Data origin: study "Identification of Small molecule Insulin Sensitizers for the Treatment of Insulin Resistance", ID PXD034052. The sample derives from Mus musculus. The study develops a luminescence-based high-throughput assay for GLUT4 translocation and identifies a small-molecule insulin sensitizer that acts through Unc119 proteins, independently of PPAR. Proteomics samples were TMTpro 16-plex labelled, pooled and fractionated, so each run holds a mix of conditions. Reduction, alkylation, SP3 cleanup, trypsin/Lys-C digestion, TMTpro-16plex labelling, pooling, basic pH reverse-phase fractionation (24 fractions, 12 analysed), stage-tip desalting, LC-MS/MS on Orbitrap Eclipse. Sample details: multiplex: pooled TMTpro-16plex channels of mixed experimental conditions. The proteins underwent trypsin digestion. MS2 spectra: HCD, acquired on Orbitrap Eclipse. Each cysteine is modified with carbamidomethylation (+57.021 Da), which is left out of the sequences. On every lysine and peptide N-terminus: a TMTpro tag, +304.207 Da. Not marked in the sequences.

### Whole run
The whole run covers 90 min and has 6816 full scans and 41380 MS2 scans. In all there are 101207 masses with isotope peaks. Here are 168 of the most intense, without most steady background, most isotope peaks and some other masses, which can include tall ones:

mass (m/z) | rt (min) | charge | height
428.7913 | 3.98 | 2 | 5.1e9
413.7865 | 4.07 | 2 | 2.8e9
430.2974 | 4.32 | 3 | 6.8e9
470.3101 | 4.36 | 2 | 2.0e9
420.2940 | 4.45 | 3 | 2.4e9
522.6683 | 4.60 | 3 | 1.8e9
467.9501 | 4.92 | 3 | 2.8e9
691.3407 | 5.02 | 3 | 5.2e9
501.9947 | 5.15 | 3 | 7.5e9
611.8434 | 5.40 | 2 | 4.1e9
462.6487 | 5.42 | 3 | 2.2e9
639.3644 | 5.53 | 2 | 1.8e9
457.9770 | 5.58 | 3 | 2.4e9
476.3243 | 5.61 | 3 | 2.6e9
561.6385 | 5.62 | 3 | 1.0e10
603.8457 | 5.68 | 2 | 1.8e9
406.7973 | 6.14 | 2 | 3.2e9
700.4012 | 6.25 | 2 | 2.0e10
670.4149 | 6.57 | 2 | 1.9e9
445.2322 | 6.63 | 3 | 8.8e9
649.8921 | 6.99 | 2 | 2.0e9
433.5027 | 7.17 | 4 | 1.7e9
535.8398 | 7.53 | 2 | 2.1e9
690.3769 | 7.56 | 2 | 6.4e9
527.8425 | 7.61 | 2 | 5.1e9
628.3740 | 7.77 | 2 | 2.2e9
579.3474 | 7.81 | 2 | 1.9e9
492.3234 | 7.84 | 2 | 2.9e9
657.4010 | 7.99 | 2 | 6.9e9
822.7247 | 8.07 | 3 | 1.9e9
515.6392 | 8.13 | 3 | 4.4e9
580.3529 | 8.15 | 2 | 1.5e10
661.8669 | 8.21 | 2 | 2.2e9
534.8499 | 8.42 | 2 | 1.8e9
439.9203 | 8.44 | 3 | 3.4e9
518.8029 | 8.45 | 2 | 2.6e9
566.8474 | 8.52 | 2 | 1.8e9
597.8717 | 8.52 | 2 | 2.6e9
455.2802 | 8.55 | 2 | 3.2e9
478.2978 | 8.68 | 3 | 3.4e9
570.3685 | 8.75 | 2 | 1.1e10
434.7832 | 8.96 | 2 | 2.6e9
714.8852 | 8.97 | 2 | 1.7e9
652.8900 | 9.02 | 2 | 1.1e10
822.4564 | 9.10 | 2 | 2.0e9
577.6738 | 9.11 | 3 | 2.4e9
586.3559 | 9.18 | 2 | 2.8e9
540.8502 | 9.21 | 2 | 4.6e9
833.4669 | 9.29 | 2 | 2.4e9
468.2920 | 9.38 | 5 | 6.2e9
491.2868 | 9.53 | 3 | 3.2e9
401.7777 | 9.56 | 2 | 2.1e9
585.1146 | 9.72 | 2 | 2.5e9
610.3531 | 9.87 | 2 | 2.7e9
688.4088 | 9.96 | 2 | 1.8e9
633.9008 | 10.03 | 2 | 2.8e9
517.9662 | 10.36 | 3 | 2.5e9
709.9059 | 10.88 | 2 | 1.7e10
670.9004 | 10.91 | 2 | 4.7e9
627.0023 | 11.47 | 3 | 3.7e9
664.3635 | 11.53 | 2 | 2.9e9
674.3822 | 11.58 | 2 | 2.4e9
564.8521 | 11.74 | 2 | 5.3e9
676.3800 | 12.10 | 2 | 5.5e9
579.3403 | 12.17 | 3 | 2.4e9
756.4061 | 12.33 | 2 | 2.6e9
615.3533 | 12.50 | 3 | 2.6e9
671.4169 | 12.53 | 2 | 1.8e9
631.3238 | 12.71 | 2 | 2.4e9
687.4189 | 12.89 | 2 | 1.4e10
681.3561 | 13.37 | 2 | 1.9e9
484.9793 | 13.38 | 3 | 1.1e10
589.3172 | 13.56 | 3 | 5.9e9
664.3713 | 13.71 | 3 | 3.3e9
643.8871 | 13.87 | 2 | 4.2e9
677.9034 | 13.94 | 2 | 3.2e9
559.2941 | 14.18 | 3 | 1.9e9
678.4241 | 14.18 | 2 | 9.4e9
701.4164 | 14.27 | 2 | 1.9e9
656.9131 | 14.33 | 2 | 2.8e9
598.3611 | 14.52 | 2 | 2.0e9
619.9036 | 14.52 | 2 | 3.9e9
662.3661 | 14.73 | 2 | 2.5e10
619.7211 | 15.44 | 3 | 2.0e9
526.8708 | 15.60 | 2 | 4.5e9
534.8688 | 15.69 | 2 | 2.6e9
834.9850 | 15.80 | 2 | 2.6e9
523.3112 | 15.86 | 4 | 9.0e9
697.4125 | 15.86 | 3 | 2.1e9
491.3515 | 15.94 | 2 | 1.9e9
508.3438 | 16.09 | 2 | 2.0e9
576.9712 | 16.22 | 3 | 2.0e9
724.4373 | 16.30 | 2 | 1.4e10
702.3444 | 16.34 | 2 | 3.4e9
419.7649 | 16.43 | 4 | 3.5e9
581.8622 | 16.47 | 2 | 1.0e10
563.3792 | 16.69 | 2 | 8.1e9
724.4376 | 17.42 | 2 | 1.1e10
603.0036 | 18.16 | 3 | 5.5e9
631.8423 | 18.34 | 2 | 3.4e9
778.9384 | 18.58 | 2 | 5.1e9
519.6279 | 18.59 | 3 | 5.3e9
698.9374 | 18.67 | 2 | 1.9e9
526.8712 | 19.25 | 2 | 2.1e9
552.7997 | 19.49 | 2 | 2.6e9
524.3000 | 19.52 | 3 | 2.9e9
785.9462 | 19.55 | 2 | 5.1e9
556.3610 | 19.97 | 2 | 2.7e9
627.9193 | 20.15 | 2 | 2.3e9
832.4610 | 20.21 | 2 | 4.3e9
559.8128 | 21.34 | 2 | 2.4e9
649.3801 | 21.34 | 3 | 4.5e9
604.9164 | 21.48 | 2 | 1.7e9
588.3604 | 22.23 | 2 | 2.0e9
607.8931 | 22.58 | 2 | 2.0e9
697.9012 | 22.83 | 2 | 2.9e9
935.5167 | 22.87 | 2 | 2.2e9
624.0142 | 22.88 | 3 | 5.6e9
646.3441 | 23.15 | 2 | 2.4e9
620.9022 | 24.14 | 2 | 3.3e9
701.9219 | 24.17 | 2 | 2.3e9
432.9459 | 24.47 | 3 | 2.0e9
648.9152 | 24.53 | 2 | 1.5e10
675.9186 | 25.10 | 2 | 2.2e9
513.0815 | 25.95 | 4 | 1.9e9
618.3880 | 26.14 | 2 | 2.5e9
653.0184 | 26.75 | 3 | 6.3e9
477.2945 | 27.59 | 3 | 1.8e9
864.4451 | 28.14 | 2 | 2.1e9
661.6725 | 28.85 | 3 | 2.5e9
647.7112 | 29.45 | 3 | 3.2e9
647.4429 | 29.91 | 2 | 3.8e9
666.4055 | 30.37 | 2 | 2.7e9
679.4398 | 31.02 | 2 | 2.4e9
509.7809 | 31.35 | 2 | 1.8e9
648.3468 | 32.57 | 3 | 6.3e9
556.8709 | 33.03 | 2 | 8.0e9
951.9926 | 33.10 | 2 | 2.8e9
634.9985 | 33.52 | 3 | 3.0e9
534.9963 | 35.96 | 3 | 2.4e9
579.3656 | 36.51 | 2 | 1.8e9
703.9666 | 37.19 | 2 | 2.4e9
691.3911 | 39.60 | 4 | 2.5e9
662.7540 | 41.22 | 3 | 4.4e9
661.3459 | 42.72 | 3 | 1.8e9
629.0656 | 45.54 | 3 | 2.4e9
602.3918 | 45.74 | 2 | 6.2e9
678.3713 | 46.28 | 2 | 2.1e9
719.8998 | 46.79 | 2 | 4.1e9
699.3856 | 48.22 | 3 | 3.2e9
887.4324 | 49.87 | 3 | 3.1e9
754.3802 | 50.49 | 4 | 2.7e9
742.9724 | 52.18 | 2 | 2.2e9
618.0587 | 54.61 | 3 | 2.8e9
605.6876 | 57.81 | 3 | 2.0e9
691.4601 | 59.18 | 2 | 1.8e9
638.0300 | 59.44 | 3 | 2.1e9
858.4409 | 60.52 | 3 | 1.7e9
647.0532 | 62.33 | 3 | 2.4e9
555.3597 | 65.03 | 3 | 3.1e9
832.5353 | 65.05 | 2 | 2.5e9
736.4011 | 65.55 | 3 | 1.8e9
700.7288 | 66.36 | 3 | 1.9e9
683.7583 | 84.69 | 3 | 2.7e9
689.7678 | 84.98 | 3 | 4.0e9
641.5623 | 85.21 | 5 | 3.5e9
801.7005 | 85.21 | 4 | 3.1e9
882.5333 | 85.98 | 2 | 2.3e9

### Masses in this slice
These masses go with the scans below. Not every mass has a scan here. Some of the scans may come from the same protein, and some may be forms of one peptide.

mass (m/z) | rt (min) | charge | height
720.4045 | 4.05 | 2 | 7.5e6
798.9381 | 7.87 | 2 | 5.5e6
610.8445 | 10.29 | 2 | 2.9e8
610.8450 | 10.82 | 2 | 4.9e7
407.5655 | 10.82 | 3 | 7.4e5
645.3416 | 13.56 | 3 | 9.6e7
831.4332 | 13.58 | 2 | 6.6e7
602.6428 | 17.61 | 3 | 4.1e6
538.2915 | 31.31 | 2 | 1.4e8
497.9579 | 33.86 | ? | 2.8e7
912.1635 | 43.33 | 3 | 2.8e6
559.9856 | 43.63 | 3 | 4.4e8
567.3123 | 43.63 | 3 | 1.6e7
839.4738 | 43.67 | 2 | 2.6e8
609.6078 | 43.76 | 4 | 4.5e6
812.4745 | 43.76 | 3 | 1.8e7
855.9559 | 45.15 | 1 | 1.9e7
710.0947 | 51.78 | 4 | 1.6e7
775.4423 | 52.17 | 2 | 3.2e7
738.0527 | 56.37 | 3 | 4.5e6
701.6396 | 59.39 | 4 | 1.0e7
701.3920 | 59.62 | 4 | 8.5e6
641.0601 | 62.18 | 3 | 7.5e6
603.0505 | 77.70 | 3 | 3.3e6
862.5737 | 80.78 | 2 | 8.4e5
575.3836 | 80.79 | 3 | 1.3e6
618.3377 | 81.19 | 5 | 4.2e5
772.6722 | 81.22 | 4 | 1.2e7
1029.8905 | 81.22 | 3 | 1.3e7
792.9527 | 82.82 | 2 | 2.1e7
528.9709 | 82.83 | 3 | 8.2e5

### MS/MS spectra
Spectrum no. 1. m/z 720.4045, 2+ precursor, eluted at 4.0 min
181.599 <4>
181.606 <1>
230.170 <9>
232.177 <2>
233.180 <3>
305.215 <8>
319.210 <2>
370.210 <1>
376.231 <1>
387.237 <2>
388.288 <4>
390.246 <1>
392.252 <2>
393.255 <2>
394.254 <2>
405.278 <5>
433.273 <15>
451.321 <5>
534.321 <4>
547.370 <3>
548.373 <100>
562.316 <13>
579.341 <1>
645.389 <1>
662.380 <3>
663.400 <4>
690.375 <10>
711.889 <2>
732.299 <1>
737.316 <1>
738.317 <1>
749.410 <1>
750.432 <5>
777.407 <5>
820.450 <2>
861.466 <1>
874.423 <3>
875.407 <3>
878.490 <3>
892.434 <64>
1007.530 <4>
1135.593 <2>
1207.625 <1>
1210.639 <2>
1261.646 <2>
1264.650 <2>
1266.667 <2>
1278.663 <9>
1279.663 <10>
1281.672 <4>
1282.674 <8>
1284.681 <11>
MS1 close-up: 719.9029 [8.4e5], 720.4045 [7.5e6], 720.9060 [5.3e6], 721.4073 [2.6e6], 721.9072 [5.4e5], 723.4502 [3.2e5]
Labelled peaks: 305.215 [intact tag]; 405.278 [a1+]; 433.273 [b1+]; 451.321 [y1+]; 534.321 [a2+]; 548.373 [y2+]; 562.316 [b2+]; 645.389 [y3-H2O+]; 662.380 [a3+]; 663.400 [y3+]; 690.375 [b3+]; 711.889 [precursor-NH3++]; 749.410 [a4+]; 750.432 [y4+]; 777.407 [b4+]; 861.466 [y5-NH3+]; 874.423 [b5-H2O+]; 875.407 [b5-NH3+]; 878.490 [y5+]; 892.434 [b5+]; 1007.530 [y6+]
Top candidate: QEQSDPK (99%)

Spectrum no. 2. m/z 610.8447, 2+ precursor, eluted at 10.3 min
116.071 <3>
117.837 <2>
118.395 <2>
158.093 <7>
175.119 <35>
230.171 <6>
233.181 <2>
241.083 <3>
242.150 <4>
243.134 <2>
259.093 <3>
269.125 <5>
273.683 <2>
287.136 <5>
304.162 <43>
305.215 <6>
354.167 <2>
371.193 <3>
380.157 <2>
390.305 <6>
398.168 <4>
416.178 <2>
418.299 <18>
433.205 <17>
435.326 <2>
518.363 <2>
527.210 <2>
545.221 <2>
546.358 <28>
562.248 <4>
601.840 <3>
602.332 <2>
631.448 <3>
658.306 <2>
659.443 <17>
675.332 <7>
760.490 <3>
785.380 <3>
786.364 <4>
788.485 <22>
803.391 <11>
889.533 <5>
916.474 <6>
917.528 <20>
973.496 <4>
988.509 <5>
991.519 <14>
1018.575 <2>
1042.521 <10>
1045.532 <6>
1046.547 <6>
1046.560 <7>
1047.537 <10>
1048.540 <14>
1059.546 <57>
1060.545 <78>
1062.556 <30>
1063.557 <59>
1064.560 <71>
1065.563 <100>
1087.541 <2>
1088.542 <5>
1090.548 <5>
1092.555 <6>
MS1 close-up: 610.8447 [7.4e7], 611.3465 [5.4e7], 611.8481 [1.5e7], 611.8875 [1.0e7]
Labelled peaks: 158.093 [y1-NH3+]; 175.119 [y1+]; 287.136 [y2-NH3+]; 304.162 [y2+]; 305.215 [intact tag]; 371.193 [QLE internal]; 390.305 [a1+]; 416.178 [y3-NH3+]; 418.299 [b1+]; 433.205 [y3+]; 518.363 [a2+]; 545.221 [y4-NH3+]; 546.358 [b2+]; 562.248 [y4+]; 601.840 [precursor-H2O++]; 602.332 [precursor-NH3++]; 631.448 [a3+]; 658.306 [y5-NH3+]; 659.443 [b3+]; 675.332 [y5+]; 760.490 [a4+]; 785.380 [y6-H2O+]; 786.364 [y6-NH3+]; 788.485 [b4+]; 803.391 [y6+]; 889.533 [a5+]; 917.528 [b5+]
Top candidate: LQLEEER (98%)

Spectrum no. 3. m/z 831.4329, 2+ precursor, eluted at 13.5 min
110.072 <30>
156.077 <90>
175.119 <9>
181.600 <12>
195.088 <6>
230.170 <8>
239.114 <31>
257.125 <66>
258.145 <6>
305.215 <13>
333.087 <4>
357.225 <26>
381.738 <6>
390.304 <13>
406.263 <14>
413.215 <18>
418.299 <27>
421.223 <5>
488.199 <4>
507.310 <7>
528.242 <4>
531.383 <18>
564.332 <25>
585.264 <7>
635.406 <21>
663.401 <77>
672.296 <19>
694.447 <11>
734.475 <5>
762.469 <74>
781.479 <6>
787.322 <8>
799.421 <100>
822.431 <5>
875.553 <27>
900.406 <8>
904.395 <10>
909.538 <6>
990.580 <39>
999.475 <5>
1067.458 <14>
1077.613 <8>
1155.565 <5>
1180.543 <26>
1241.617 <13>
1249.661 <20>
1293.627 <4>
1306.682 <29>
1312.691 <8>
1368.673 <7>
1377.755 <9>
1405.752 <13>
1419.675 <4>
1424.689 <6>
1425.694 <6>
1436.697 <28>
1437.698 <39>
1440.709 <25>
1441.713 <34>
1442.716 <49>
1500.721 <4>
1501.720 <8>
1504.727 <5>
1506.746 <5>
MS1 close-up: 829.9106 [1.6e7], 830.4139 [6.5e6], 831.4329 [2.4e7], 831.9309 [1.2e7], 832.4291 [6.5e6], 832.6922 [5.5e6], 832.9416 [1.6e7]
Labelled peaks: 110.072 [imm H]; 156.077 [y1+]; 239.114 [y2-H2O+]; 257.125 [y2+]; 258.145 [TGV internal]; 305.215 [intact tag]; 406.263 [b1+]; 413.215 [y4+]; 507.310 [b2+]; 528.242 [y5+]; 564.332 [b3+]; 585.264 [y6+]; 635.406 [a4+]; 663.401 [b4+]; 672.296 [y7+]; 734.475 [a5+]; 762.469 [b5+]; 787.322 [y8+]; 822.431 [precursor-H2O++]; 875.553 [b6+]; 900.406 [y9+]; 990.580 [b7+]; 999.475 [y10+]; 1077.613 [b8+]; 1155.565 [y12+]; 1249.661 [b10+]; 1306.682 [b11+]; 1377.755 [a12+]; 1405.752 [b12+]
Top candidate: TTGVVLDSGDGVTH (90%)

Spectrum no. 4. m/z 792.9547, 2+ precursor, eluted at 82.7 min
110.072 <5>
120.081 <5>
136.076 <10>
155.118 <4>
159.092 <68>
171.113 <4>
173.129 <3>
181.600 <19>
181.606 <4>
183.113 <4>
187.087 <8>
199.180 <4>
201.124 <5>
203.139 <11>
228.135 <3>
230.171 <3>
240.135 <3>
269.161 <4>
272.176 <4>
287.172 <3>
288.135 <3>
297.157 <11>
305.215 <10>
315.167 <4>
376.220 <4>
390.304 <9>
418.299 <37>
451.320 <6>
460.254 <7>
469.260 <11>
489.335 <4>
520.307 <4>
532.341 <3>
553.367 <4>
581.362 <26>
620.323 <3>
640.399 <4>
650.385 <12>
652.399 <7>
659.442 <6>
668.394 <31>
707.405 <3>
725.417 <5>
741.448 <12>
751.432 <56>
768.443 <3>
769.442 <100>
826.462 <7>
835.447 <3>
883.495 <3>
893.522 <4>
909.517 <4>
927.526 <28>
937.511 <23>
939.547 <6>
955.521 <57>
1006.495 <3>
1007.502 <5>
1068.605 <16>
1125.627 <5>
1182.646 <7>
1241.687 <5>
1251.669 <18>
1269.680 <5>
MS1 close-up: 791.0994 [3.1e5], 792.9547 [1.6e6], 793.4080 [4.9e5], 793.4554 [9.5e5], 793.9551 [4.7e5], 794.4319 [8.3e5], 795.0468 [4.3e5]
Labelled peaks: 136.076 [imm Y]; 159.092 [imm W]; 171.113 [IG internal]; 173.129 [SI-CO internal]; 183.113 [SI-H2O internal]; 201.124 [SI internal]; 203.139 [y2+]; 228.135 [IGG internal]; 288.135 [TW internal]; 305.215 [intact tag]; 315.167 [IGGS internal]; 390.304 [a1+]; 418.299 [b1+]; 553.367 [a2+]; 581.362 [b2+]; 640.399 [a3+]; 650.385 [b3-H2O+]; 668.394 [b3+]; 741.448 [a4+]; 751.432 [b4-H2O+]; 769.442 [b4+]; 927.526 [a5+]; 937.511 [b5-H2O+]; 955.521 [b5+]; 1068.605 [b6+]; 1125.627 [b7+]; 1182.646 [b8+]; 1241.687 [a9+]; 1251.669 [b9-H2O+]; 1269.680 [b9+]
Top candidate: LYSTWIGGSILA (99%)

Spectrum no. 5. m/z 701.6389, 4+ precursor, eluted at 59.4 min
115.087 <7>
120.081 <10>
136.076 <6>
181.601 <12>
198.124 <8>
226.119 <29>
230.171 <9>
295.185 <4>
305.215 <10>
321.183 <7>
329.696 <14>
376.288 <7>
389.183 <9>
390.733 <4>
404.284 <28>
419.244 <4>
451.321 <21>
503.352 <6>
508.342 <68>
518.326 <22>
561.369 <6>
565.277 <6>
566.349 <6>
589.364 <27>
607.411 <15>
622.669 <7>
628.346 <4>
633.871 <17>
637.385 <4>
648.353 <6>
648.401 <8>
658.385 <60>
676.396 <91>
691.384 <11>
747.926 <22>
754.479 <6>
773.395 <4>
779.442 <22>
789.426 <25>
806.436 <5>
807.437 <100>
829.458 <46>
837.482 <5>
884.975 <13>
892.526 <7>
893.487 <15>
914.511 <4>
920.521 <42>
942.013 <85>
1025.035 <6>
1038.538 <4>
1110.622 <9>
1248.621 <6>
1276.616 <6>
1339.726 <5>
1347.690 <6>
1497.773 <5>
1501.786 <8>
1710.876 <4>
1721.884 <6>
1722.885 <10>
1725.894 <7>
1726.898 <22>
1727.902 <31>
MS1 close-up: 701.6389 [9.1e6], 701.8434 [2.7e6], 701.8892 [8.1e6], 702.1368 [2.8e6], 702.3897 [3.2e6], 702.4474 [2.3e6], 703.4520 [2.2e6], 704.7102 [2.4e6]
Labelled peaks: 120.081 [imm F]; 136.076 [imm Y]; 198.124 [PQ-CO internal]; 226.119 [PQ internal]; 305.215 [intact tag]; 376.288 [a1+]; 389.183 [PQY internal]; 404.284 [b1+]; 451.321 [y1+]; 508.342 [y2+]; 518.326 [b2+]; 561.369 [a3+]; 589.364 [b3+]; 607.411 [y3+]; 628.346 [y13+++]; 633.871 [y8++]; 648.401 [a4+]; 658.385 [b4-H2O+]; 676.396 [b4+]; 691.384 [y9++]; 747.926 [y10++]; 754.479 [y4+]; 773.395 [PQYIDR internal]; 779.442 [a5+]; 789.426 [b5-H2O+]; 807.437 [b5+]; 829.458 [y11++]; 884.975 [y12-NH3++]; 892.526 [a6+]; 893.487 [y12++]; 914.511 [y5+]; 920.521 [b6+]; 942.013 [y13++]; 1025.035 [b15++]; 1110.622 [y7+]
Top candidate: VNASMLPQYIDRPVCFVGK at M+1 (99%)

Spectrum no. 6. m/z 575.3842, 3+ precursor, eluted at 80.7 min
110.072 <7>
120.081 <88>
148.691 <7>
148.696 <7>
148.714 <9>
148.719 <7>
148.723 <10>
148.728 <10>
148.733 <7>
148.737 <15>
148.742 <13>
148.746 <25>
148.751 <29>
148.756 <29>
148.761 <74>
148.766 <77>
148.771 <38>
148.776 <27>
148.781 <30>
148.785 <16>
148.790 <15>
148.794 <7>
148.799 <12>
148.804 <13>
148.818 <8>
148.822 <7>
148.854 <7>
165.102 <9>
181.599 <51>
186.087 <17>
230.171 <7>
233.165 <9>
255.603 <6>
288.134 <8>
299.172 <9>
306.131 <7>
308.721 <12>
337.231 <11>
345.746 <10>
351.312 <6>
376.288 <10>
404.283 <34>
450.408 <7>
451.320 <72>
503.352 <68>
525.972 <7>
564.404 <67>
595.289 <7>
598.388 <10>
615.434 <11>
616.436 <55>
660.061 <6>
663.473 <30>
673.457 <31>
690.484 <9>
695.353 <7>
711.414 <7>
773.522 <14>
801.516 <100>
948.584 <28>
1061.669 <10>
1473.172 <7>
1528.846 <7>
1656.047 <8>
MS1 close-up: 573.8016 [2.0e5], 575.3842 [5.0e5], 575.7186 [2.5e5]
Labelled peaks: 120.081 [imm F]; 186.087 [GQ internal]; 299.172 [LGQ internal]; 376.288 [a1+]; 404.283 [b1+]; 451.320 [y1+]; 503.352 [b2+]; 564.404 [y2+]; 616.436 [b3+]; 663.473 [y3+]; 673.457 [b4+]; 773.522 [a5+]; 801.516 [b5+]; 948.584 [b6+]; 1061.669 [b7+]
Top candidate: VVLGQFLVLK (99%)

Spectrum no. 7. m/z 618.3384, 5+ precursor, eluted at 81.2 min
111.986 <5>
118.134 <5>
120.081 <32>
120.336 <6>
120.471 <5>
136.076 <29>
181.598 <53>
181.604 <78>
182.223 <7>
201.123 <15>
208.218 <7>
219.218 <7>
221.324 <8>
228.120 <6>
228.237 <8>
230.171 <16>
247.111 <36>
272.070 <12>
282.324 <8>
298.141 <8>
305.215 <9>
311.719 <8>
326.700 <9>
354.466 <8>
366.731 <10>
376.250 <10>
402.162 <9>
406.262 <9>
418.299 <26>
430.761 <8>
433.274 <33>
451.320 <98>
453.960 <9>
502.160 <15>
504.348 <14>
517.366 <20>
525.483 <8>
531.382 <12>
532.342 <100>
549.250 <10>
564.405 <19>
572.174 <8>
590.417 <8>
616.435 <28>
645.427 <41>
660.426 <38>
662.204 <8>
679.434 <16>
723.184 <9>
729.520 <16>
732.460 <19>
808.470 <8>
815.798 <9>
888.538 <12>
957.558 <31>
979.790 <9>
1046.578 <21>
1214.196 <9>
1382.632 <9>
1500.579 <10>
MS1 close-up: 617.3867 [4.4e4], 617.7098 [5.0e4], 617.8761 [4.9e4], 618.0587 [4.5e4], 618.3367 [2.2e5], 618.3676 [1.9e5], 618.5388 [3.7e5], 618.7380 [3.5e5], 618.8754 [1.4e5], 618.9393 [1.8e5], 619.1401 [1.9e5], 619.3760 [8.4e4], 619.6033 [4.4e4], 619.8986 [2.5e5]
Labelled peaks: 136.076 [imm Y]; 305.215 [intact tag]; 376.250 [b1+]; 402.162 [SQAD internal]; 433.274 [b2+]; 451.320 [y1+]; 504.348 [a3+]; 532.342 [b3+]; 564.405 [y2+]; 645.427 [b4+]; 679.434 [y3+]; 732.460 [b5+]; 808.470 [y4+]; 1046.578 [b8+]
Top candidate: AGVLSQADYLNLVQCETLEDLK (90%)

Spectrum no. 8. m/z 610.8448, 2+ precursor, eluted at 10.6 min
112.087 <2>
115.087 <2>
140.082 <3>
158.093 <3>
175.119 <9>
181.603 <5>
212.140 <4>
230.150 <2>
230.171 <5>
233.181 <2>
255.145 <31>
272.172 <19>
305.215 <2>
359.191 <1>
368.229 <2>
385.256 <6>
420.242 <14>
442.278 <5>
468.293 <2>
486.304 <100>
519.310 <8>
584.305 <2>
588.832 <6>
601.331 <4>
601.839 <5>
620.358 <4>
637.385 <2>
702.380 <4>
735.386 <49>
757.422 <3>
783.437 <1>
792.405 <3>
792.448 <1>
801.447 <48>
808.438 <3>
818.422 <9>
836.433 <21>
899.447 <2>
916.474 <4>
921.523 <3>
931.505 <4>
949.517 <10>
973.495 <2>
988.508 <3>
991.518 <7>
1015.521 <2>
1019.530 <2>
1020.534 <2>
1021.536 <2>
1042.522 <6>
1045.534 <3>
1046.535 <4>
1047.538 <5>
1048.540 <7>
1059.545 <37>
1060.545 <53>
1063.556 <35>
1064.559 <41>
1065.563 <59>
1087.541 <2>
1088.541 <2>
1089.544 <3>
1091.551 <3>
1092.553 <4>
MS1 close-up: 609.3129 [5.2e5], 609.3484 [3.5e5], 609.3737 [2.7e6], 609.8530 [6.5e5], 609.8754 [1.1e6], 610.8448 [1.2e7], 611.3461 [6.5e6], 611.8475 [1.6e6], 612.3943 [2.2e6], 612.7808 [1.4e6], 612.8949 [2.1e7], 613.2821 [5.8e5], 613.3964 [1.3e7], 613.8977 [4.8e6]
Labelled peaks: 112.087 [imm R-NH3]; 158.093 [y1-NH3+]; 175.119 [y1+]; 255.145 [y2-NH3+]; 272.172 [y2+]; 305.215 [intact tag]; 368.229 [y3-NH3+]; 385.256 [y3+]; 420.242 [b1+]; 468.293 [y4-H2O+]; 486.304 [y4+]; 519.310 [b2+]; 584.305 [y5-NH3+]; 601.331 [y5+]; 601.839 [precursor-H2O++]; 620.358 [b3+]; 702.380 [y6+]; 735.386 [b4+]; 783.437 [y7-H2O+]; 801.447 [y7+]; 808.438 [a5+]; 818.422 [b5-H2O+]; 836.433 [b5+]; 921.523 [a6+]; 931.505 [b6-H2O+]; 949.517 [b6+]
Top candidate: DVTDTLPR (99%)

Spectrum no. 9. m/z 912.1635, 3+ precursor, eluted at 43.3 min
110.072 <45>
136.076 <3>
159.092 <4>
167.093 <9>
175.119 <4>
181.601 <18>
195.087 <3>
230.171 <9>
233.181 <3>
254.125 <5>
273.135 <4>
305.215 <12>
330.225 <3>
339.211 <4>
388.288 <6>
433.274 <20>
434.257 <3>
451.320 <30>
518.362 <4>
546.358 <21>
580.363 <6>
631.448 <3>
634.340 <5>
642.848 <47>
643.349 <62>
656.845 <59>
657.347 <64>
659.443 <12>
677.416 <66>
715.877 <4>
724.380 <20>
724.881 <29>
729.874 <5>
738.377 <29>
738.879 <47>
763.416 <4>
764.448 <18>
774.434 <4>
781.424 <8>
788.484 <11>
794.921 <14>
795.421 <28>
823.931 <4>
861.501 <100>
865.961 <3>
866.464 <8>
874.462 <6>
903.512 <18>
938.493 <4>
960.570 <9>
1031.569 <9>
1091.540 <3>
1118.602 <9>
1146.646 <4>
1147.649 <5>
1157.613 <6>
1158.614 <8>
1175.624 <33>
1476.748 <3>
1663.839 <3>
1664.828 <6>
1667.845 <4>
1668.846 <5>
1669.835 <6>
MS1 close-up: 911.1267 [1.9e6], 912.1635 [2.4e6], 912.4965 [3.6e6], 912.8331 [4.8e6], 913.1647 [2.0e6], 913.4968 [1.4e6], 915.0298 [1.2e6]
Labelled peaks: 110.072 [imm H]; 136.076 [imm Y]; 159.092 [imm W]; 167.093 [GH-CO internal]; 195.087 [GH internal]; 305.215 [intact tag]; 339.211 [y3++]; 433.274 [b1+]; 451.320 [y1+]; 518.362 [a2+]; 546.358 [b2+]; 580.363 [y2+]; 631.448 [a3+]; 656.845 [b9++]; 657.347 [b9++ M+1]; 659.443 [b3+]; 677.416 [y3+]; 738.377 [b10++]; 738.879 [b10++ M+1]; 764.448 [y4+]; 788.484 [b4+]; 794.921 [b11++]; 861.501 [y5+]; 903.512 [b5+]; 960.570 [y6+]; 1031.569 [b6+]; 1118.602 [b7+]; 1146.646 [y7+]; 1147.649 [y7+ M+1]; 1157.613 [b8-H2O+]; 1158.614 [b8-H2O+ M+1]; 1175.624 [b8+]
Top candidate: QIIEDQSGHYIWVPSPEK (99%)

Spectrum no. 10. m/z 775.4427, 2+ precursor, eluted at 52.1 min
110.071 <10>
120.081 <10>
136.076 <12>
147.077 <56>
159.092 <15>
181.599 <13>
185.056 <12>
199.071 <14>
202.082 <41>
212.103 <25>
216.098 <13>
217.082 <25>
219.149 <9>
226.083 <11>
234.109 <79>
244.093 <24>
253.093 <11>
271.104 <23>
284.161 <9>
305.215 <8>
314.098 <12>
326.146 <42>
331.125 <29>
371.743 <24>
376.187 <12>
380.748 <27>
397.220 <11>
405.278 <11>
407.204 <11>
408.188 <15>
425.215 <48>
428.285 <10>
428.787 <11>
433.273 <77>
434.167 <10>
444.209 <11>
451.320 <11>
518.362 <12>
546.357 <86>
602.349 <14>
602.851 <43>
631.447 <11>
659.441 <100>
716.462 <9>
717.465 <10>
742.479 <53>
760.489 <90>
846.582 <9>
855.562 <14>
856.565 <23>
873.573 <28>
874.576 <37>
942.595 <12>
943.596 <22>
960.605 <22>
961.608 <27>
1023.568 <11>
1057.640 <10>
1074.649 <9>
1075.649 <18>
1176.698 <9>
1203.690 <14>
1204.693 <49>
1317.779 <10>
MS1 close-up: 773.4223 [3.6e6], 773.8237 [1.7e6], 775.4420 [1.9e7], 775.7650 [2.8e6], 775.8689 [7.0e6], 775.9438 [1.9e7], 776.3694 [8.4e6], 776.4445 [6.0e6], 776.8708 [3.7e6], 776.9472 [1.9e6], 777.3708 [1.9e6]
Labelled peaks: 147.077 [y1+]; 202.082 [SN internal]; 216.098 [y2-H2O+]; 217.082 [y2-NH3+]; 226.083 [NE-H2O internal]; 234.109 [y2+]; 244.093 [NE internal]; 305.215 [intact tag]; 331.125 [SNE internal]; 405.278 [a1+]; 433.273 [b1+]; 444.209 [LSNE internal]; 518.362 [a2+]; 546.357 [b2+]; 631.447 [a3+]; 659.441 [b3+]; 742.479 [b4-H2O+]; 760.489 [b4+]; 855.562 [b5-H2O+]; 873.573 [b5+]; 942.595 [b6-H2O+]; 960.605 [b6+]; 1074.649 [b7+]; 1203.690 [b8+]
Top candidate: QLLTLSNELSQ (99%)

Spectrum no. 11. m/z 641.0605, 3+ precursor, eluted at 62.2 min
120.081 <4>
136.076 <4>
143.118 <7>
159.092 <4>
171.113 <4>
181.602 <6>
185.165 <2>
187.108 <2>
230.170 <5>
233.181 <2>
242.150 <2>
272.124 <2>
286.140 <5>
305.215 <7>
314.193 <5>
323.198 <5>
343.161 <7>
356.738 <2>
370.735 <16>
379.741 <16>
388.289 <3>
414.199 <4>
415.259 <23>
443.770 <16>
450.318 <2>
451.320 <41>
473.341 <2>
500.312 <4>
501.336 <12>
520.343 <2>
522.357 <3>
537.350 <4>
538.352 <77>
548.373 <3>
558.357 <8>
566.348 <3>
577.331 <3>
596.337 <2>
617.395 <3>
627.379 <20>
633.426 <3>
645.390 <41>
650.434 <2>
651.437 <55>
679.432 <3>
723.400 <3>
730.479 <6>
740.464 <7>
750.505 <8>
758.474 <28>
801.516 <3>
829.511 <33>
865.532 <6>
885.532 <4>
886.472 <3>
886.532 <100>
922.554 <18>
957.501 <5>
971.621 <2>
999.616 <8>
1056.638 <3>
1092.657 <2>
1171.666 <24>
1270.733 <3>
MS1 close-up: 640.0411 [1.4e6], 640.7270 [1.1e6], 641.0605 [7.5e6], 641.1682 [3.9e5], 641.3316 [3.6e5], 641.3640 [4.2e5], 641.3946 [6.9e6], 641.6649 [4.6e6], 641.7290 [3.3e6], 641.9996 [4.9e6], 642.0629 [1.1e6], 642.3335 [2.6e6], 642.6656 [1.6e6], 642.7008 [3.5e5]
Labelled peaks: 143.118 [GI-CO internal]; 171.113 [GI internal]; 242.150 [LAG internal]; 272.124 [GDV internal]; 286.140 [IGD internal]; 305.215 [intact tag]; 343.161 [GIGD internal]; 451.320 [y1+]; 473.341 [a2+]; 501.336 [b2+]; 520.343 [y2-H2O+]; 538.352 [y2+]; 558.357 [b3+]; 617.395 [a4+]; 627.379 [b4-H2O+]; 633.426 [y3-H2O+]; 645.390 [b4+]; 651.437 [y3+]; 730.479 [a5+]; 740.464 [b5-H2O+]; 750.505 [y4+]; 758.474 [b5+]; 801.516 [a6+]; 829.511 [b6+]; 865.532 [y5+]; 886.532 [b7+]; 922.554 [y6+]; 971.621 [a8+]; 999.616 [b8+]; 1056.638 [b9+]; 1092.657 [y8+]; 1171.666 [b10+]; 1270.733 [b11+]
Top candidate: PVGSLAGIGDVLSK (99%)

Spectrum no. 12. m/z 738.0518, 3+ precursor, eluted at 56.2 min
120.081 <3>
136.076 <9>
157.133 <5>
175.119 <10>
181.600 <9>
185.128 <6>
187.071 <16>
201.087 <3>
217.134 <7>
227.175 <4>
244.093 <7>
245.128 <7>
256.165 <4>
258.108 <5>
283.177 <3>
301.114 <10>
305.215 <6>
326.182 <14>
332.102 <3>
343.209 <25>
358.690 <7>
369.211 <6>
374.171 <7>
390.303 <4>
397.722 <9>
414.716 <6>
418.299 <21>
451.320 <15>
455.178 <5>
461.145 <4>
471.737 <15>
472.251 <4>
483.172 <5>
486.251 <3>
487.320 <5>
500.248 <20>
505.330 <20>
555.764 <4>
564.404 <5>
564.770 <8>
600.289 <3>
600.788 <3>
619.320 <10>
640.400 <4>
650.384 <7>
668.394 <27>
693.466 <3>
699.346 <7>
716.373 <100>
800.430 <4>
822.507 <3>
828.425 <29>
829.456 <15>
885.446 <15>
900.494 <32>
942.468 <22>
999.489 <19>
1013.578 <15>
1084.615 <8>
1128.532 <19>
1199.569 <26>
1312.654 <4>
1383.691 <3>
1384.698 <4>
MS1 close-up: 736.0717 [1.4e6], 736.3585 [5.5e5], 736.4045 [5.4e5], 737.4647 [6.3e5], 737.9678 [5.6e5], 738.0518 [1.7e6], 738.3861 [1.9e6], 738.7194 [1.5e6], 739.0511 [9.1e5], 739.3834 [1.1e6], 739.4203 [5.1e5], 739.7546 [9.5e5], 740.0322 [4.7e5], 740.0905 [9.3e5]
Labelled peaks: 120.081 [imm F]; 136.076 [imm Y]; 157.133 [AL-CO internal]; 175.119 [y1+]; 185.128 [AL internal]; 187.071 [GE internal]; 201.087 [EA internal]; 217.134 [PF-CO internal]; 244.093 [GGE internal]; 245.128 [PF internal]; 256.165 [ALA internal]; 258.108 [GEA internal]; 301.114 [GGGE internal]; 305.215 [intact tag]; 326.182 [y3-NH3+]; 332.102 [CGGG internal]; 343.209 [y3+]; 358.690 [y6++]; 374.171 [PFE internal]; 390.303 [a1+]; 418.299 [b1+]; 472.251 [y4+]; 487.320 [b2-H2O+]; 505.330 [b2+]; 619.320 [y5+]; 640.400 [a3+]; 650.384 [b3-H2O+]; 668.394 [b3+]; 699.346 [y6-NH3+]; 716.373 [y6+]; 800.430 [a4+]; 828.425 [b4+]; 829.456 [y7+]; 885.446 [b5+]; 900.494 [y8+]; 942.468 [b6+]; 999.489 [b7+]; 1013.578 [y9+]; 1084.615 [y10+]; 1128.532 [b8+]; 1199.569 [b9+]; 1312.654 [b10+]; 1383.691 [b11+]; 1384.698 [b11+ M+1]
Top candidate: LSYCGGGEALAIPFEPAR (99%)

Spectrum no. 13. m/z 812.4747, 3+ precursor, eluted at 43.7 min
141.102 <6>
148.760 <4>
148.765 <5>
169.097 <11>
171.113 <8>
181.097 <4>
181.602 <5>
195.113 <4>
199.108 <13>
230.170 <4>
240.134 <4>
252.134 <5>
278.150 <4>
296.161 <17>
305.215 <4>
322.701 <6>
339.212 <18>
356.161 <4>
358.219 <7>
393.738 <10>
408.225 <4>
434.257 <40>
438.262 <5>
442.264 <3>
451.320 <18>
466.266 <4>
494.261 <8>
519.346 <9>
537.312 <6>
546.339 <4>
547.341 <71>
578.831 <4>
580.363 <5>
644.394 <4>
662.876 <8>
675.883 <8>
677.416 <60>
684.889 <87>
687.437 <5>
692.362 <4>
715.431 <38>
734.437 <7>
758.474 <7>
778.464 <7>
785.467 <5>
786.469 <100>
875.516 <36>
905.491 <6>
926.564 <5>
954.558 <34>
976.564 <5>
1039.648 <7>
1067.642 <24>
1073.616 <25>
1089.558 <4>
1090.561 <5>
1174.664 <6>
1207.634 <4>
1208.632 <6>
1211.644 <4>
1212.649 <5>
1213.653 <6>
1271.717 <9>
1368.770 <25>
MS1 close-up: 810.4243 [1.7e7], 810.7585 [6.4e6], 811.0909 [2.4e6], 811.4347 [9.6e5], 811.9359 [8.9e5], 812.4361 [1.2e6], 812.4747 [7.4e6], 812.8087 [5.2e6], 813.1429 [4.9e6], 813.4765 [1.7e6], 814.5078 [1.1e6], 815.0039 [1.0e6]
Labelled peaks: 141.102 [PA-CO internal]; 169.097 [PA internal]; 171.113 [PT-CO internal]; 181.097 [PT-H2O internal]; 195.113 [PP internal]; 199.108 [PT internal]; 240.134 [PAA internal]; 278.150 [PPT-H2O internal]; 296.161 [PPT internal]; 305.215 [intact tag]; 339.212 [y3++]; 408.225 [PAAPA internal]; 434.257 [b1+]; 438.262 [y5++]; 451.320 [y1+]; 494.261 [PPTPT internal]; 519.346 [a2+]; 537.312 [y7++]; 547.341 [b2+]; 578.831 [y8-H2O++]; 580.363 [y2+]; 644.394 [b3+]; 675.883 [y10-H2O++]; 677.416 [y3+]; 684.889 [y10++]; 687.437 [a4+]; 715.431 [b4+]; 758.474 [a5+]; 778.464 [y4+]; 786.469 [b5+]; 875.516 [y5+]; 926.564 [a7+]; 954.558 [b7+]; 976.564 [y6+]; 1039.648 [a8+]; 1067.642 [b8+]; 1073.616 [y7+]; 1174.664 [y8+]; 1271.717 [y9+]; 1368.770 [y10+]
Top candidate: EIPAAPALPPTPTPTPEK (99%)

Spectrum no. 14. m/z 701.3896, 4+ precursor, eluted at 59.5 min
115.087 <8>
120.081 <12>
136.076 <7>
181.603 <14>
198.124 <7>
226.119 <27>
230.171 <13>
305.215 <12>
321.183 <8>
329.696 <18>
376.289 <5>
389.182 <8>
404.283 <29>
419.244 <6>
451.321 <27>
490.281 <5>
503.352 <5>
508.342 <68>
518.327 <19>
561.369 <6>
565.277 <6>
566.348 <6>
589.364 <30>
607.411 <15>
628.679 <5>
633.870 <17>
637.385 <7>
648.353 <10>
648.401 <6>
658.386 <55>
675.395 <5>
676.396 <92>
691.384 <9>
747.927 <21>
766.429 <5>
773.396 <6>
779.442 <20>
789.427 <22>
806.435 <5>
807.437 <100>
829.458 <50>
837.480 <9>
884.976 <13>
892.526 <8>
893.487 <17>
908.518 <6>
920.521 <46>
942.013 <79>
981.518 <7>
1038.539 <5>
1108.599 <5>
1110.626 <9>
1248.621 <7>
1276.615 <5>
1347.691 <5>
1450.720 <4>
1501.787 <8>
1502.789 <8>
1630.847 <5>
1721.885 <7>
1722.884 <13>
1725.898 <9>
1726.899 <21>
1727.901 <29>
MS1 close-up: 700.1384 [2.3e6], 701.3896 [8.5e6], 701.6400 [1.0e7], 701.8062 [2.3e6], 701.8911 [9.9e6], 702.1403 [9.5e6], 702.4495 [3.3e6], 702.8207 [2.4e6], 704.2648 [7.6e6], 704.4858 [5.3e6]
Labelled peaks: 120.081 [imm F]; 136.076 [imm Y]; 198.124 [PQ-CO internal]; 226.119 [PQ internal]; 305.215 [intact tag]; 376.289 [a1+]; 389.182 [PQY internal]; 404.283 [b1+]; 451.321 [y1+]; 508.342 [y2+]; 518.327 [b2+]; 561.369 [a3+]; 589.364 [b3+]; 607.411 [y3+]; 633.870 [y8++]; 648.401 [a4+]; 658.386 [b4-H2O+]; 676.396 [b4+]; 691.384 [y9++]; 747.927 [y10++]; 773.396 [PQYIDR internal]; 779.442 [a5+]; 789.427 [b5-H2O+]; 807.437 [b5+]; 829.458 [y11++]; 884.976 [y12-NH3++]; 892.526 [a6+]; 893.487 [y12++]; 920.521 [b6+]; 942.013 [y13++]; 1110.626 [y7+]
Top candidate: VNASMLPQYIDRPVCFVGK (99%)

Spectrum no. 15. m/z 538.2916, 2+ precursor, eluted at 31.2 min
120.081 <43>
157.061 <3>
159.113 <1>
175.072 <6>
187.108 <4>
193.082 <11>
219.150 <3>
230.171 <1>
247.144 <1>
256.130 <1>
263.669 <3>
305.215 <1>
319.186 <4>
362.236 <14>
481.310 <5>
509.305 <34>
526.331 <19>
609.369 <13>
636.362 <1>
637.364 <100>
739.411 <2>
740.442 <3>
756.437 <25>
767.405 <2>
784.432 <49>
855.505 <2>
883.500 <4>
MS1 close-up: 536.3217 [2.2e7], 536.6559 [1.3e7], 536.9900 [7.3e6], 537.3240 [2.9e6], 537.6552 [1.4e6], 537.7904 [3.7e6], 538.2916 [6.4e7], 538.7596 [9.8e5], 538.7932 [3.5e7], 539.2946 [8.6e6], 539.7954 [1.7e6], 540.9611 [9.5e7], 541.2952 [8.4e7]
Labelled peaks: 120.081 [imm F]; 159.113 [VS-CO internal]; 175.072 [y2-H2O+]; 187.108 [VS internal]; 193.082 [y2+]; 219.150 [FV-CO internal]; 247.144 [FV internal]; 305.215 [intact tag]; 362.236 [b1+]; 481.310 [a2+]; 509.305 [b2+]; 609.369 [a3+]; 637.364 [b3+]; 756.437 [a4+]; 767.405 [b4-NH3+]; 784.432 [b4+]; 855.505 [a5+]; 883.500 [b5+]
Top candidate: GFQFVSS (95%)

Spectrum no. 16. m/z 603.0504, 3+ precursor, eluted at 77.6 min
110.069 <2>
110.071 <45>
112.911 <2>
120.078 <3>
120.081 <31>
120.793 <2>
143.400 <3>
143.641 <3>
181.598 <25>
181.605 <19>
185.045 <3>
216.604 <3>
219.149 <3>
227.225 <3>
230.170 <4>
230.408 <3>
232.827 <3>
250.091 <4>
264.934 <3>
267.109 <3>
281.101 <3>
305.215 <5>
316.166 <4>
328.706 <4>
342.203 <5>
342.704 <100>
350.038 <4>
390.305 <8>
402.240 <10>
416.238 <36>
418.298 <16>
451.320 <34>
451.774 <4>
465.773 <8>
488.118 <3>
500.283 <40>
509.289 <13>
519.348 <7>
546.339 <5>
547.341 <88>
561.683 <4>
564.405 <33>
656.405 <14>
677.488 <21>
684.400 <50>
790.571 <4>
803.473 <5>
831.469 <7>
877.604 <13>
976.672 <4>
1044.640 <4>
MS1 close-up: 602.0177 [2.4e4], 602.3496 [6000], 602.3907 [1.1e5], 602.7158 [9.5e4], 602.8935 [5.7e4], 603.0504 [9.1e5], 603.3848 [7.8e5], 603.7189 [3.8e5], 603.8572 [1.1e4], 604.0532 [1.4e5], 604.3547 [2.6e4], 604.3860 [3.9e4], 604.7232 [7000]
Labelled peaks: 110.071 [imm H]; 120.081 [imm F]; 267.109 [EH internal]; 305.215 [intact tag]; 342.704 [b3++]; 390.305 [a1+]; 416.238 [b4++]; 418.298 [b1+]; 451.320 [y1+]; 465.773 [b5++]; 500.283 [b6-H2O++]; 509.289 [b6++]; 519.348 [a2+]; 547.341 [b2+]; 564.405 [y2+]; 656.405 [a3+]; 677.488 [y3+]; 684.400 [b3+]; 790.571 [y4+]; 803.473 [a4+]; 831.469 [b4+]; 877.604 [y5+]; 976.672 [y6+]
Top candidate: LEHFVSILLK (99%)

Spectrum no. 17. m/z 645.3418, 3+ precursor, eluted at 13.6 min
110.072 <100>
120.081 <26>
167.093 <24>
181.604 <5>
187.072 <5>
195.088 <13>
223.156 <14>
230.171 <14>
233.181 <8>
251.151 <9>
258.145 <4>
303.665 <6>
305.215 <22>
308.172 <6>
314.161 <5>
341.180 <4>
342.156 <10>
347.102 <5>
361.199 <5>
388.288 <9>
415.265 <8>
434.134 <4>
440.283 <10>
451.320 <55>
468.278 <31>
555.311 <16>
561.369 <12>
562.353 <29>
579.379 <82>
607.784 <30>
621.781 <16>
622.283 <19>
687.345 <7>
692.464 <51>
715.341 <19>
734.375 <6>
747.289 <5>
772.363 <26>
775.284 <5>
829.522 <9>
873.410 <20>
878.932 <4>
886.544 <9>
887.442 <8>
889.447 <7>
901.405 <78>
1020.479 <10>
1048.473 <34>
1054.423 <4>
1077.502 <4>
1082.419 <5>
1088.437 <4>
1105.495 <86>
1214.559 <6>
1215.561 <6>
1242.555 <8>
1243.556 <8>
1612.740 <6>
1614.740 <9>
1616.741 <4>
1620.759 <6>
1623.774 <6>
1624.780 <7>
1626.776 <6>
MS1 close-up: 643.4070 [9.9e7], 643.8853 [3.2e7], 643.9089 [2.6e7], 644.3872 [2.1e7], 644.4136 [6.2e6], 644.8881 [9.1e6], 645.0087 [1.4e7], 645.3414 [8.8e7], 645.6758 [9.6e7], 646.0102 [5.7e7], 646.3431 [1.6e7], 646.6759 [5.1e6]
Labelled peaks: 110.072 [imm H]; 120.081 [imm F]; 167.093 [GH-CO internal]; 187.072 [GE internal]; 195.088 [GH internal]; 223.156 [HI-CO internal]; 251.151 [HI internal]; 305.215 [intact tag]; 308.172 [GHI internal]; 342.156 [FGH internal]; 347.102 [CGE internal]; 415.265 [y4++]; 434.134 [SCGE internal]; 440.283 [a1+]; 451.320 [y1+]; 468.278 [b1+]; 555.311 [b2+]; 561.369 [y2-H2O+]; 562.353 [y2-NH3+]; 579.379 [y2+]; 621.781 [b8++]; 622.283 [b8++ M+1]; 687.345 [a3+]; 692.464 [y3+]; 715.341 [b3+]; 772.363 [b4+]; 829.522 [y4+]; 873.410 [a5+]; 886.544 [y5+]; 901.405 [b5+]; 1020.479 [a6+]; 1048.473 [b6+]; 1077.502 [a7+]; 1105.495 [b7+]; 1214.559 [a8+]; 1215.561 [a8+ M+1]; 1242.555 [b8+]; 1243.556 [b8+ M+1]
Top candidate: YSCGEFGHIQK (99%)

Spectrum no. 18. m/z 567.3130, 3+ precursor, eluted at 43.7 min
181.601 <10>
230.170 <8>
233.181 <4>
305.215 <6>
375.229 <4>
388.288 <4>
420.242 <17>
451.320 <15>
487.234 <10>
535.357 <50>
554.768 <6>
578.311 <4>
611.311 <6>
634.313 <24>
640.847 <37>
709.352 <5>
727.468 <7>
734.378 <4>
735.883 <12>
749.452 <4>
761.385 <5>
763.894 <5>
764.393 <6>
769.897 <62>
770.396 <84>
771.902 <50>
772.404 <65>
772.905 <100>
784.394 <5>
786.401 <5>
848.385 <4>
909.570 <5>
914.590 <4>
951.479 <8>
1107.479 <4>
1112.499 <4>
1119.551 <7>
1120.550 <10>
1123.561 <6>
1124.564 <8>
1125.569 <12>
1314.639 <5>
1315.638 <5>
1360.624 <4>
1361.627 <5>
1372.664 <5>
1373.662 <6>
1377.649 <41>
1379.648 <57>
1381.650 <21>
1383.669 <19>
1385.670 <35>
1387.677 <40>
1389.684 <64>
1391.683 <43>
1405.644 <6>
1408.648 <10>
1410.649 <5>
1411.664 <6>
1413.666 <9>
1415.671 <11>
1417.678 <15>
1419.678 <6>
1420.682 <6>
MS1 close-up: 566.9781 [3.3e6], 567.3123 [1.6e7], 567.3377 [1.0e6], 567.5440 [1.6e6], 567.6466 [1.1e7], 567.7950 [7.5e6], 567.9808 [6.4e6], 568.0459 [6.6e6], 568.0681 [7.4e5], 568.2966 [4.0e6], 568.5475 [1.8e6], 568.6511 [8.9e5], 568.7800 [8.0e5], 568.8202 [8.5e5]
Labelled peaks: no ion series assigned
Top candidate: unidentified

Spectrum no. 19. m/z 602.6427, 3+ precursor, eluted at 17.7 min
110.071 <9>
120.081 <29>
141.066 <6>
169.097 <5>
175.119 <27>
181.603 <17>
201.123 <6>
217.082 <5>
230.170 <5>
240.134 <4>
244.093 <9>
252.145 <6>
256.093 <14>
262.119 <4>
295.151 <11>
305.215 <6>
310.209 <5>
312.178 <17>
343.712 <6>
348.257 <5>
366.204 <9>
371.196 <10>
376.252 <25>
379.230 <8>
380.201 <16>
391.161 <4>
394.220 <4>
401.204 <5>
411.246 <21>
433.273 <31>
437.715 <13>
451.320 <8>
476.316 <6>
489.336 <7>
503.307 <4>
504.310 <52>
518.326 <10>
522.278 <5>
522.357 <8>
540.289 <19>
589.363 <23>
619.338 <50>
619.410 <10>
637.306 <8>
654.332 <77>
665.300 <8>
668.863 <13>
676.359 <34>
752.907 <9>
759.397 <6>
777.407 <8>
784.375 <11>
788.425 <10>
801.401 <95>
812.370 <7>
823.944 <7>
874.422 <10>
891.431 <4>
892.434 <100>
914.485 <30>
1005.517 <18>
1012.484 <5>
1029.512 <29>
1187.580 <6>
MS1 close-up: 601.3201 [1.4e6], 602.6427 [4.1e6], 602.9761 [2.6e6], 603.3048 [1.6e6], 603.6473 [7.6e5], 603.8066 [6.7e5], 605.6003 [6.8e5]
Labelled peaks: 110.071 [imm H]; 120.081 [imm F]; 175.119 [y1+]; 217.082 [TD internal]; 244.093 [NE internal]; 262.119 [FN internal]; 295.151 [y2-NH3+]; 305.215 [intact tag]; 312.178 [y2+]; 348.257 [a1+]; 376.252 [b1+]; 391.161 [FNE internal]; 394.220 [y3-NH3+]; 401.204 [y6++]; 411.246 [y3+]; 433.273 [b2+]; 476.316 [a3+]; 504.310 [b3+]; 522.278 [y4-H2O+]; 540.289 [y4+]; 619.338 [b4+]; 637.306 [y5-NH3+]; 654.332 [y5+]; 676.359 [b5+]; 759.397 [b6-H2O+]; 777.407 [b6+]; 784.375 [y6-NH3+]; 801.401 [y6+]; 874.422 [b7-H2O+]; 892.434 [b7+]; 914.485 [y7+]; 1005.517 [b8+]; 1012.484 [y8-NH3+]; 1029.512 [y8+]; 1187.580 [y10+]
Top candidate: AGADGTDLFNEVHR (99%)

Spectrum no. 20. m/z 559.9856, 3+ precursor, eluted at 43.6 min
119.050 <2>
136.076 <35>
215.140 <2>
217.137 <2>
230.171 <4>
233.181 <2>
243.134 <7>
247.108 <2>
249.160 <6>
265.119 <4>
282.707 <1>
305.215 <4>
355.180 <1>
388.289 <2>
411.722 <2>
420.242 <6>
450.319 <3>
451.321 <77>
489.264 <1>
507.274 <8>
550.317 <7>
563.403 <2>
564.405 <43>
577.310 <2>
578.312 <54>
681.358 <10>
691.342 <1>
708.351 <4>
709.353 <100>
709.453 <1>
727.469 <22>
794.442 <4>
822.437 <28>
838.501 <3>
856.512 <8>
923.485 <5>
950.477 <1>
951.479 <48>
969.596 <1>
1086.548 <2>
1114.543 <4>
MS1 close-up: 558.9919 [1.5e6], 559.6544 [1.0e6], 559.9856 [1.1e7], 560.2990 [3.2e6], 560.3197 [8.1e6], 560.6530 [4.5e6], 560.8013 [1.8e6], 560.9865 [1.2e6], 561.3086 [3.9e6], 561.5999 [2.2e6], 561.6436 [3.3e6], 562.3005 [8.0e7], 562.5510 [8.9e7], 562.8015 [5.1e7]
Labelled peaks: 136.076 [imm Y]; 215.140 [LE-CO internal]; 243.134 [LE internal]; 282.707 [y2++]; 305.215 [intact tag]; 420.242 [b1+]; 451.321 [y1+]; 489.264 [b2-H2O+]; 507.274 [b2+]; 550.317 [a3+]; 564.405 [y2+]; 578.312 [b3+]; 681.358 [a4+]; 691.342 [b4-H2O+]; 709.353 [b4+]; 727.469 [y3+]; 794.442 [a5+]; 822.437 [b5+]; 838.501 [y4-H2O+]; 856.512 [y4+]; 923.485 [a6+]; 951.479 [b6+]; 969.596 [y5+]; 1086.548 [a7+]; 1114.543 [b7+]
Top candidate: DSAMLEYLK (99%)

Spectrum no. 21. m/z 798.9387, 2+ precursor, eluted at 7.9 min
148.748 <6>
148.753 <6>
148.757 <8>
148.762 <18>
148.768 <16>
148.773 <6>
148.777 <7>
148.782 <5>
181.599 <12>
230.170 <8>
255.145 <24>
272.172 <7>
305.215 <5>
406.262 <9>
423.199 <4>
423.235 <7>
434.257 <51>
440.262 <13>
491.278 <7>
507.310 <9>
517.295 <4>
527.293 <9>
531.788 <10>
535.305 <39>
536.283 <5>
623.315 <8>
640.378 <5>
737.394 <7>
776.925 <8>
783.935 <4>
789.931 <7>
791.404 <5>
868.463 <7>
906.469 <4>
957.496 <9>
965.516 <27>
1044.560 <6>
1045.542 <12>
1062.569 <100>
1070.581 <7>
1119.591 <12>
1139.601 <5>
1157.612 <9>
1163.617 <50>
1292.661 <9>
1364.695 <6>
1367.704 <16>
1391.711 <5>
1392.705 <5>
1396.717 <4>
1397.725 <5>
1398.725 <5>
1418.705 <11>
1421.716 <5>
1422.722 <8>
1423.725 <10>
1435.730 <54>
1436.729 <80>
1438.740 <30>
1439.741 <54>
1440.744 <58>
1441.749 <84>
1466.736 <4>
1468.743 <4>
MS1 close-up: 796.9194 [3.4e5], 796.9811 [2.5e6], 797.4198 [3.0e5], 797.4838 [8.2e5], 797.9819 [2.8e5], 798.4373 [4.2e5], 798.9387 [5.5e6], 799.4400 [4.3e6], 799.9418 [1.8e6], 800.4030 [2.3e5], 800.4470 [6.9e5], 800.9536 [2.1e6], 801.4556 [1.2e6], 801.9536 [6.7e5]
Labelled peaks: 255.145 [y2-NH3+]; 272.172 [y2+]; 305.215 [intact tag]; 406.262 [a1+]; 423.199 [PPGGN internal]; 423.235 [y4-NH3+]; 434.257 [b1+]; 440.262 [y4+]; 507.310 [a2+]; 517.295 [b2-H2O+]; 527.293 [y5+]; 531.788 [y11++]; 535.305 [b2+]; 536.283 [PPGGNL internal]; 640.378 [y6+]; 737.394 [y7-NH3+]; 789.931 [precursor-H2O++]; 868.463 [y9+]; 957.496 [b7+]; 965.516 [y10+]; 1044.560 [y11-H2O+]; 1045.542 [y11-NH3+]; 1062.569 [y11+]; 1070.581 [b8+]; 1139.601 [b9-H2O+]; 1157.612 [b9+]; 1163.617 [y12+]
Top candidate: ETPPGGNLSPAPR (99%)

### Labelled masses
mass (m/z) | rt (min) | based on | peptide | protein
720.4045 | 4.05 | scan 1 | QEQSDPK | Prrc2a
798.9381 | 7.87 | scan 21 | ETPPGGNLSPAPR | Prrc2a
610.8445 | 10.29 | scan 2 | LQLEEER | Ezr (or a close relative)
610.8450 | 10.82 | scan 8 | DVTDTLPR | Cyb5r4
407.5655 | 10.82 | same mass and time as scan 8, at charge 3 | DVTDTLPR | Cyb5r4
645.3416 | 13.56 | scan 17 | YSCGEFGHIQK | Cnbp
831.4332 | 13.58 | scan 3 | TTGVVLDSGDGVTH | Actr1a (or a close relative)
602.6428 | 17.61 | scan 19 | AGADGTDLFNEVHR | Cyb5r4
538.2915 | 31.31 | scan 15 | GFQFVSS | Cnbp
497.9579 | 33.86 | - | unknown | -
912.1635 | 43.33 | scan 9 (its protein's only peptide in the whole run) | QIIEDQSGHYIWVPSPEK | Dlg3 (rests on one peptide)
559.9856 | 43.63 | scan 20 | DSAMLEYLK | Ezr
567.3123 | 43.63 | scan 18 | unknown | -
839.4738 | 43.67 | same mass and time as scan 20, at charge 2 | DSAMLEYLK | Ezr
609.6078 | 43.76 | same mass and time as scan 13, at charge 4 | EIPAAPALPPTPTPTPEK | Prrc2a
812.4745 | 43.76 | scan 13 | EIPAAPALPPTPTPTPEK | Prrc2a
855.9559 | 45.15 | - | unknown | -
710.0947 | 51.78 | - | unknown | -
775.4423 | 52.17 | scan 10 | QLLTLSNELSQ | Ezr
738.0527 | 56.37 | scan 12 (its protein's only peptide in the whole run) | LSYCGGGEALAIPFEPAR | UPF0598 protein C8orf82 homolog (Q8VE95) (rests on one peptide)
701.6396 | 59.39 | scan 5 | VNASMLPQYIDRPVCFVGK at M+1 | Rpa3
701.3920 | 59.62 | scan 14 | VNASMLPQYIDRPVCFVGK | Rpa3
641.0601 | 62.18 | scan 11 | PVGSLAGIGDVLSK | Banf1
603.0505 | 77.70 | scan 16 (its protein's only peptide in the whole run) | LEHFVSILLK | Lrrc8a (rests on one peptide)
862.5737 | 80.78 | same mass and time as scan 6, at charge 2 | VVLGQFLVLK | Banf1
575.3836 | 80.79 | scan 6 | VVLGQFLVLK | Banf1
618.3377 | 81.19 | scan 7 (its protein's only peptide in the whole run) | AGVLSQADYLNLVQCETLEDLK | Atp6v0d1 (rests on one peptide)
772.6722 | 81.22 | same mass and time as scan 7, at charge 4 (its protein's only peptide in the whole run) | AGVLSQADYLNLVQCETLEDLK | Atp6v0d1 (rests on one peptide)
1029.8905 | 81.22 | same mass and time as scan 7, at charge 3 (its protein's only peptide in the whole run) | AGVLSQADYLNLVQCETLEDLK | Atp6v0d1 (rests on one peptide)
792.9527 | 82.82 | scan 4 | LYSTWIGGSILA | Actr1a (or a close relative)
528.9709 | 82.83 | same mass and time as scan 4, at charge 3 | LYSTWIGGSILA | Actr1a (or a close relative)

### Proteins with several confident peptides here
- Scans 1, 13 and 21: 3 peptides of Protein PRRC2A (Prrc2a, Q7TSC1). These scans cover residues 90-96, 525-542 and 994-1006 of its 2158 residues.
- Scans 2, 10 and 20: 3 peptides of Ezrin (Ezr, P26040). These scans cover residues 185-193, 373-379 and 530-540 of its 586 residues. 1 of the peptides could also come from a close relative.
- Scans 3 and 4: 2 peptides of Alpha-centractin (Actr1a, P61164). These scans cover residues 153-166 and 337-348 of its 376 residues. Each could also come from a close relative.
- Scans 6 and 11: 2 peptides of Barrier-to-autointegration factor (Banf1, O54962). These scans cover residues 19-32 and 44-53 of its 89 residues.
- Scans 8 and 19: 2 peptides of Cytochrome b5 reductase 4 (Cyb5r4, Q3TDX8). These scans cover residues 100-113 and 162-169 of its 528 residues.
- Scans 15 and 17: 2 peptides of CCHC-type zinc finger nucleic acid binding protein (Cnbp, P53996). These scans cover residues 42-48 and 121-131 of its 178 residues.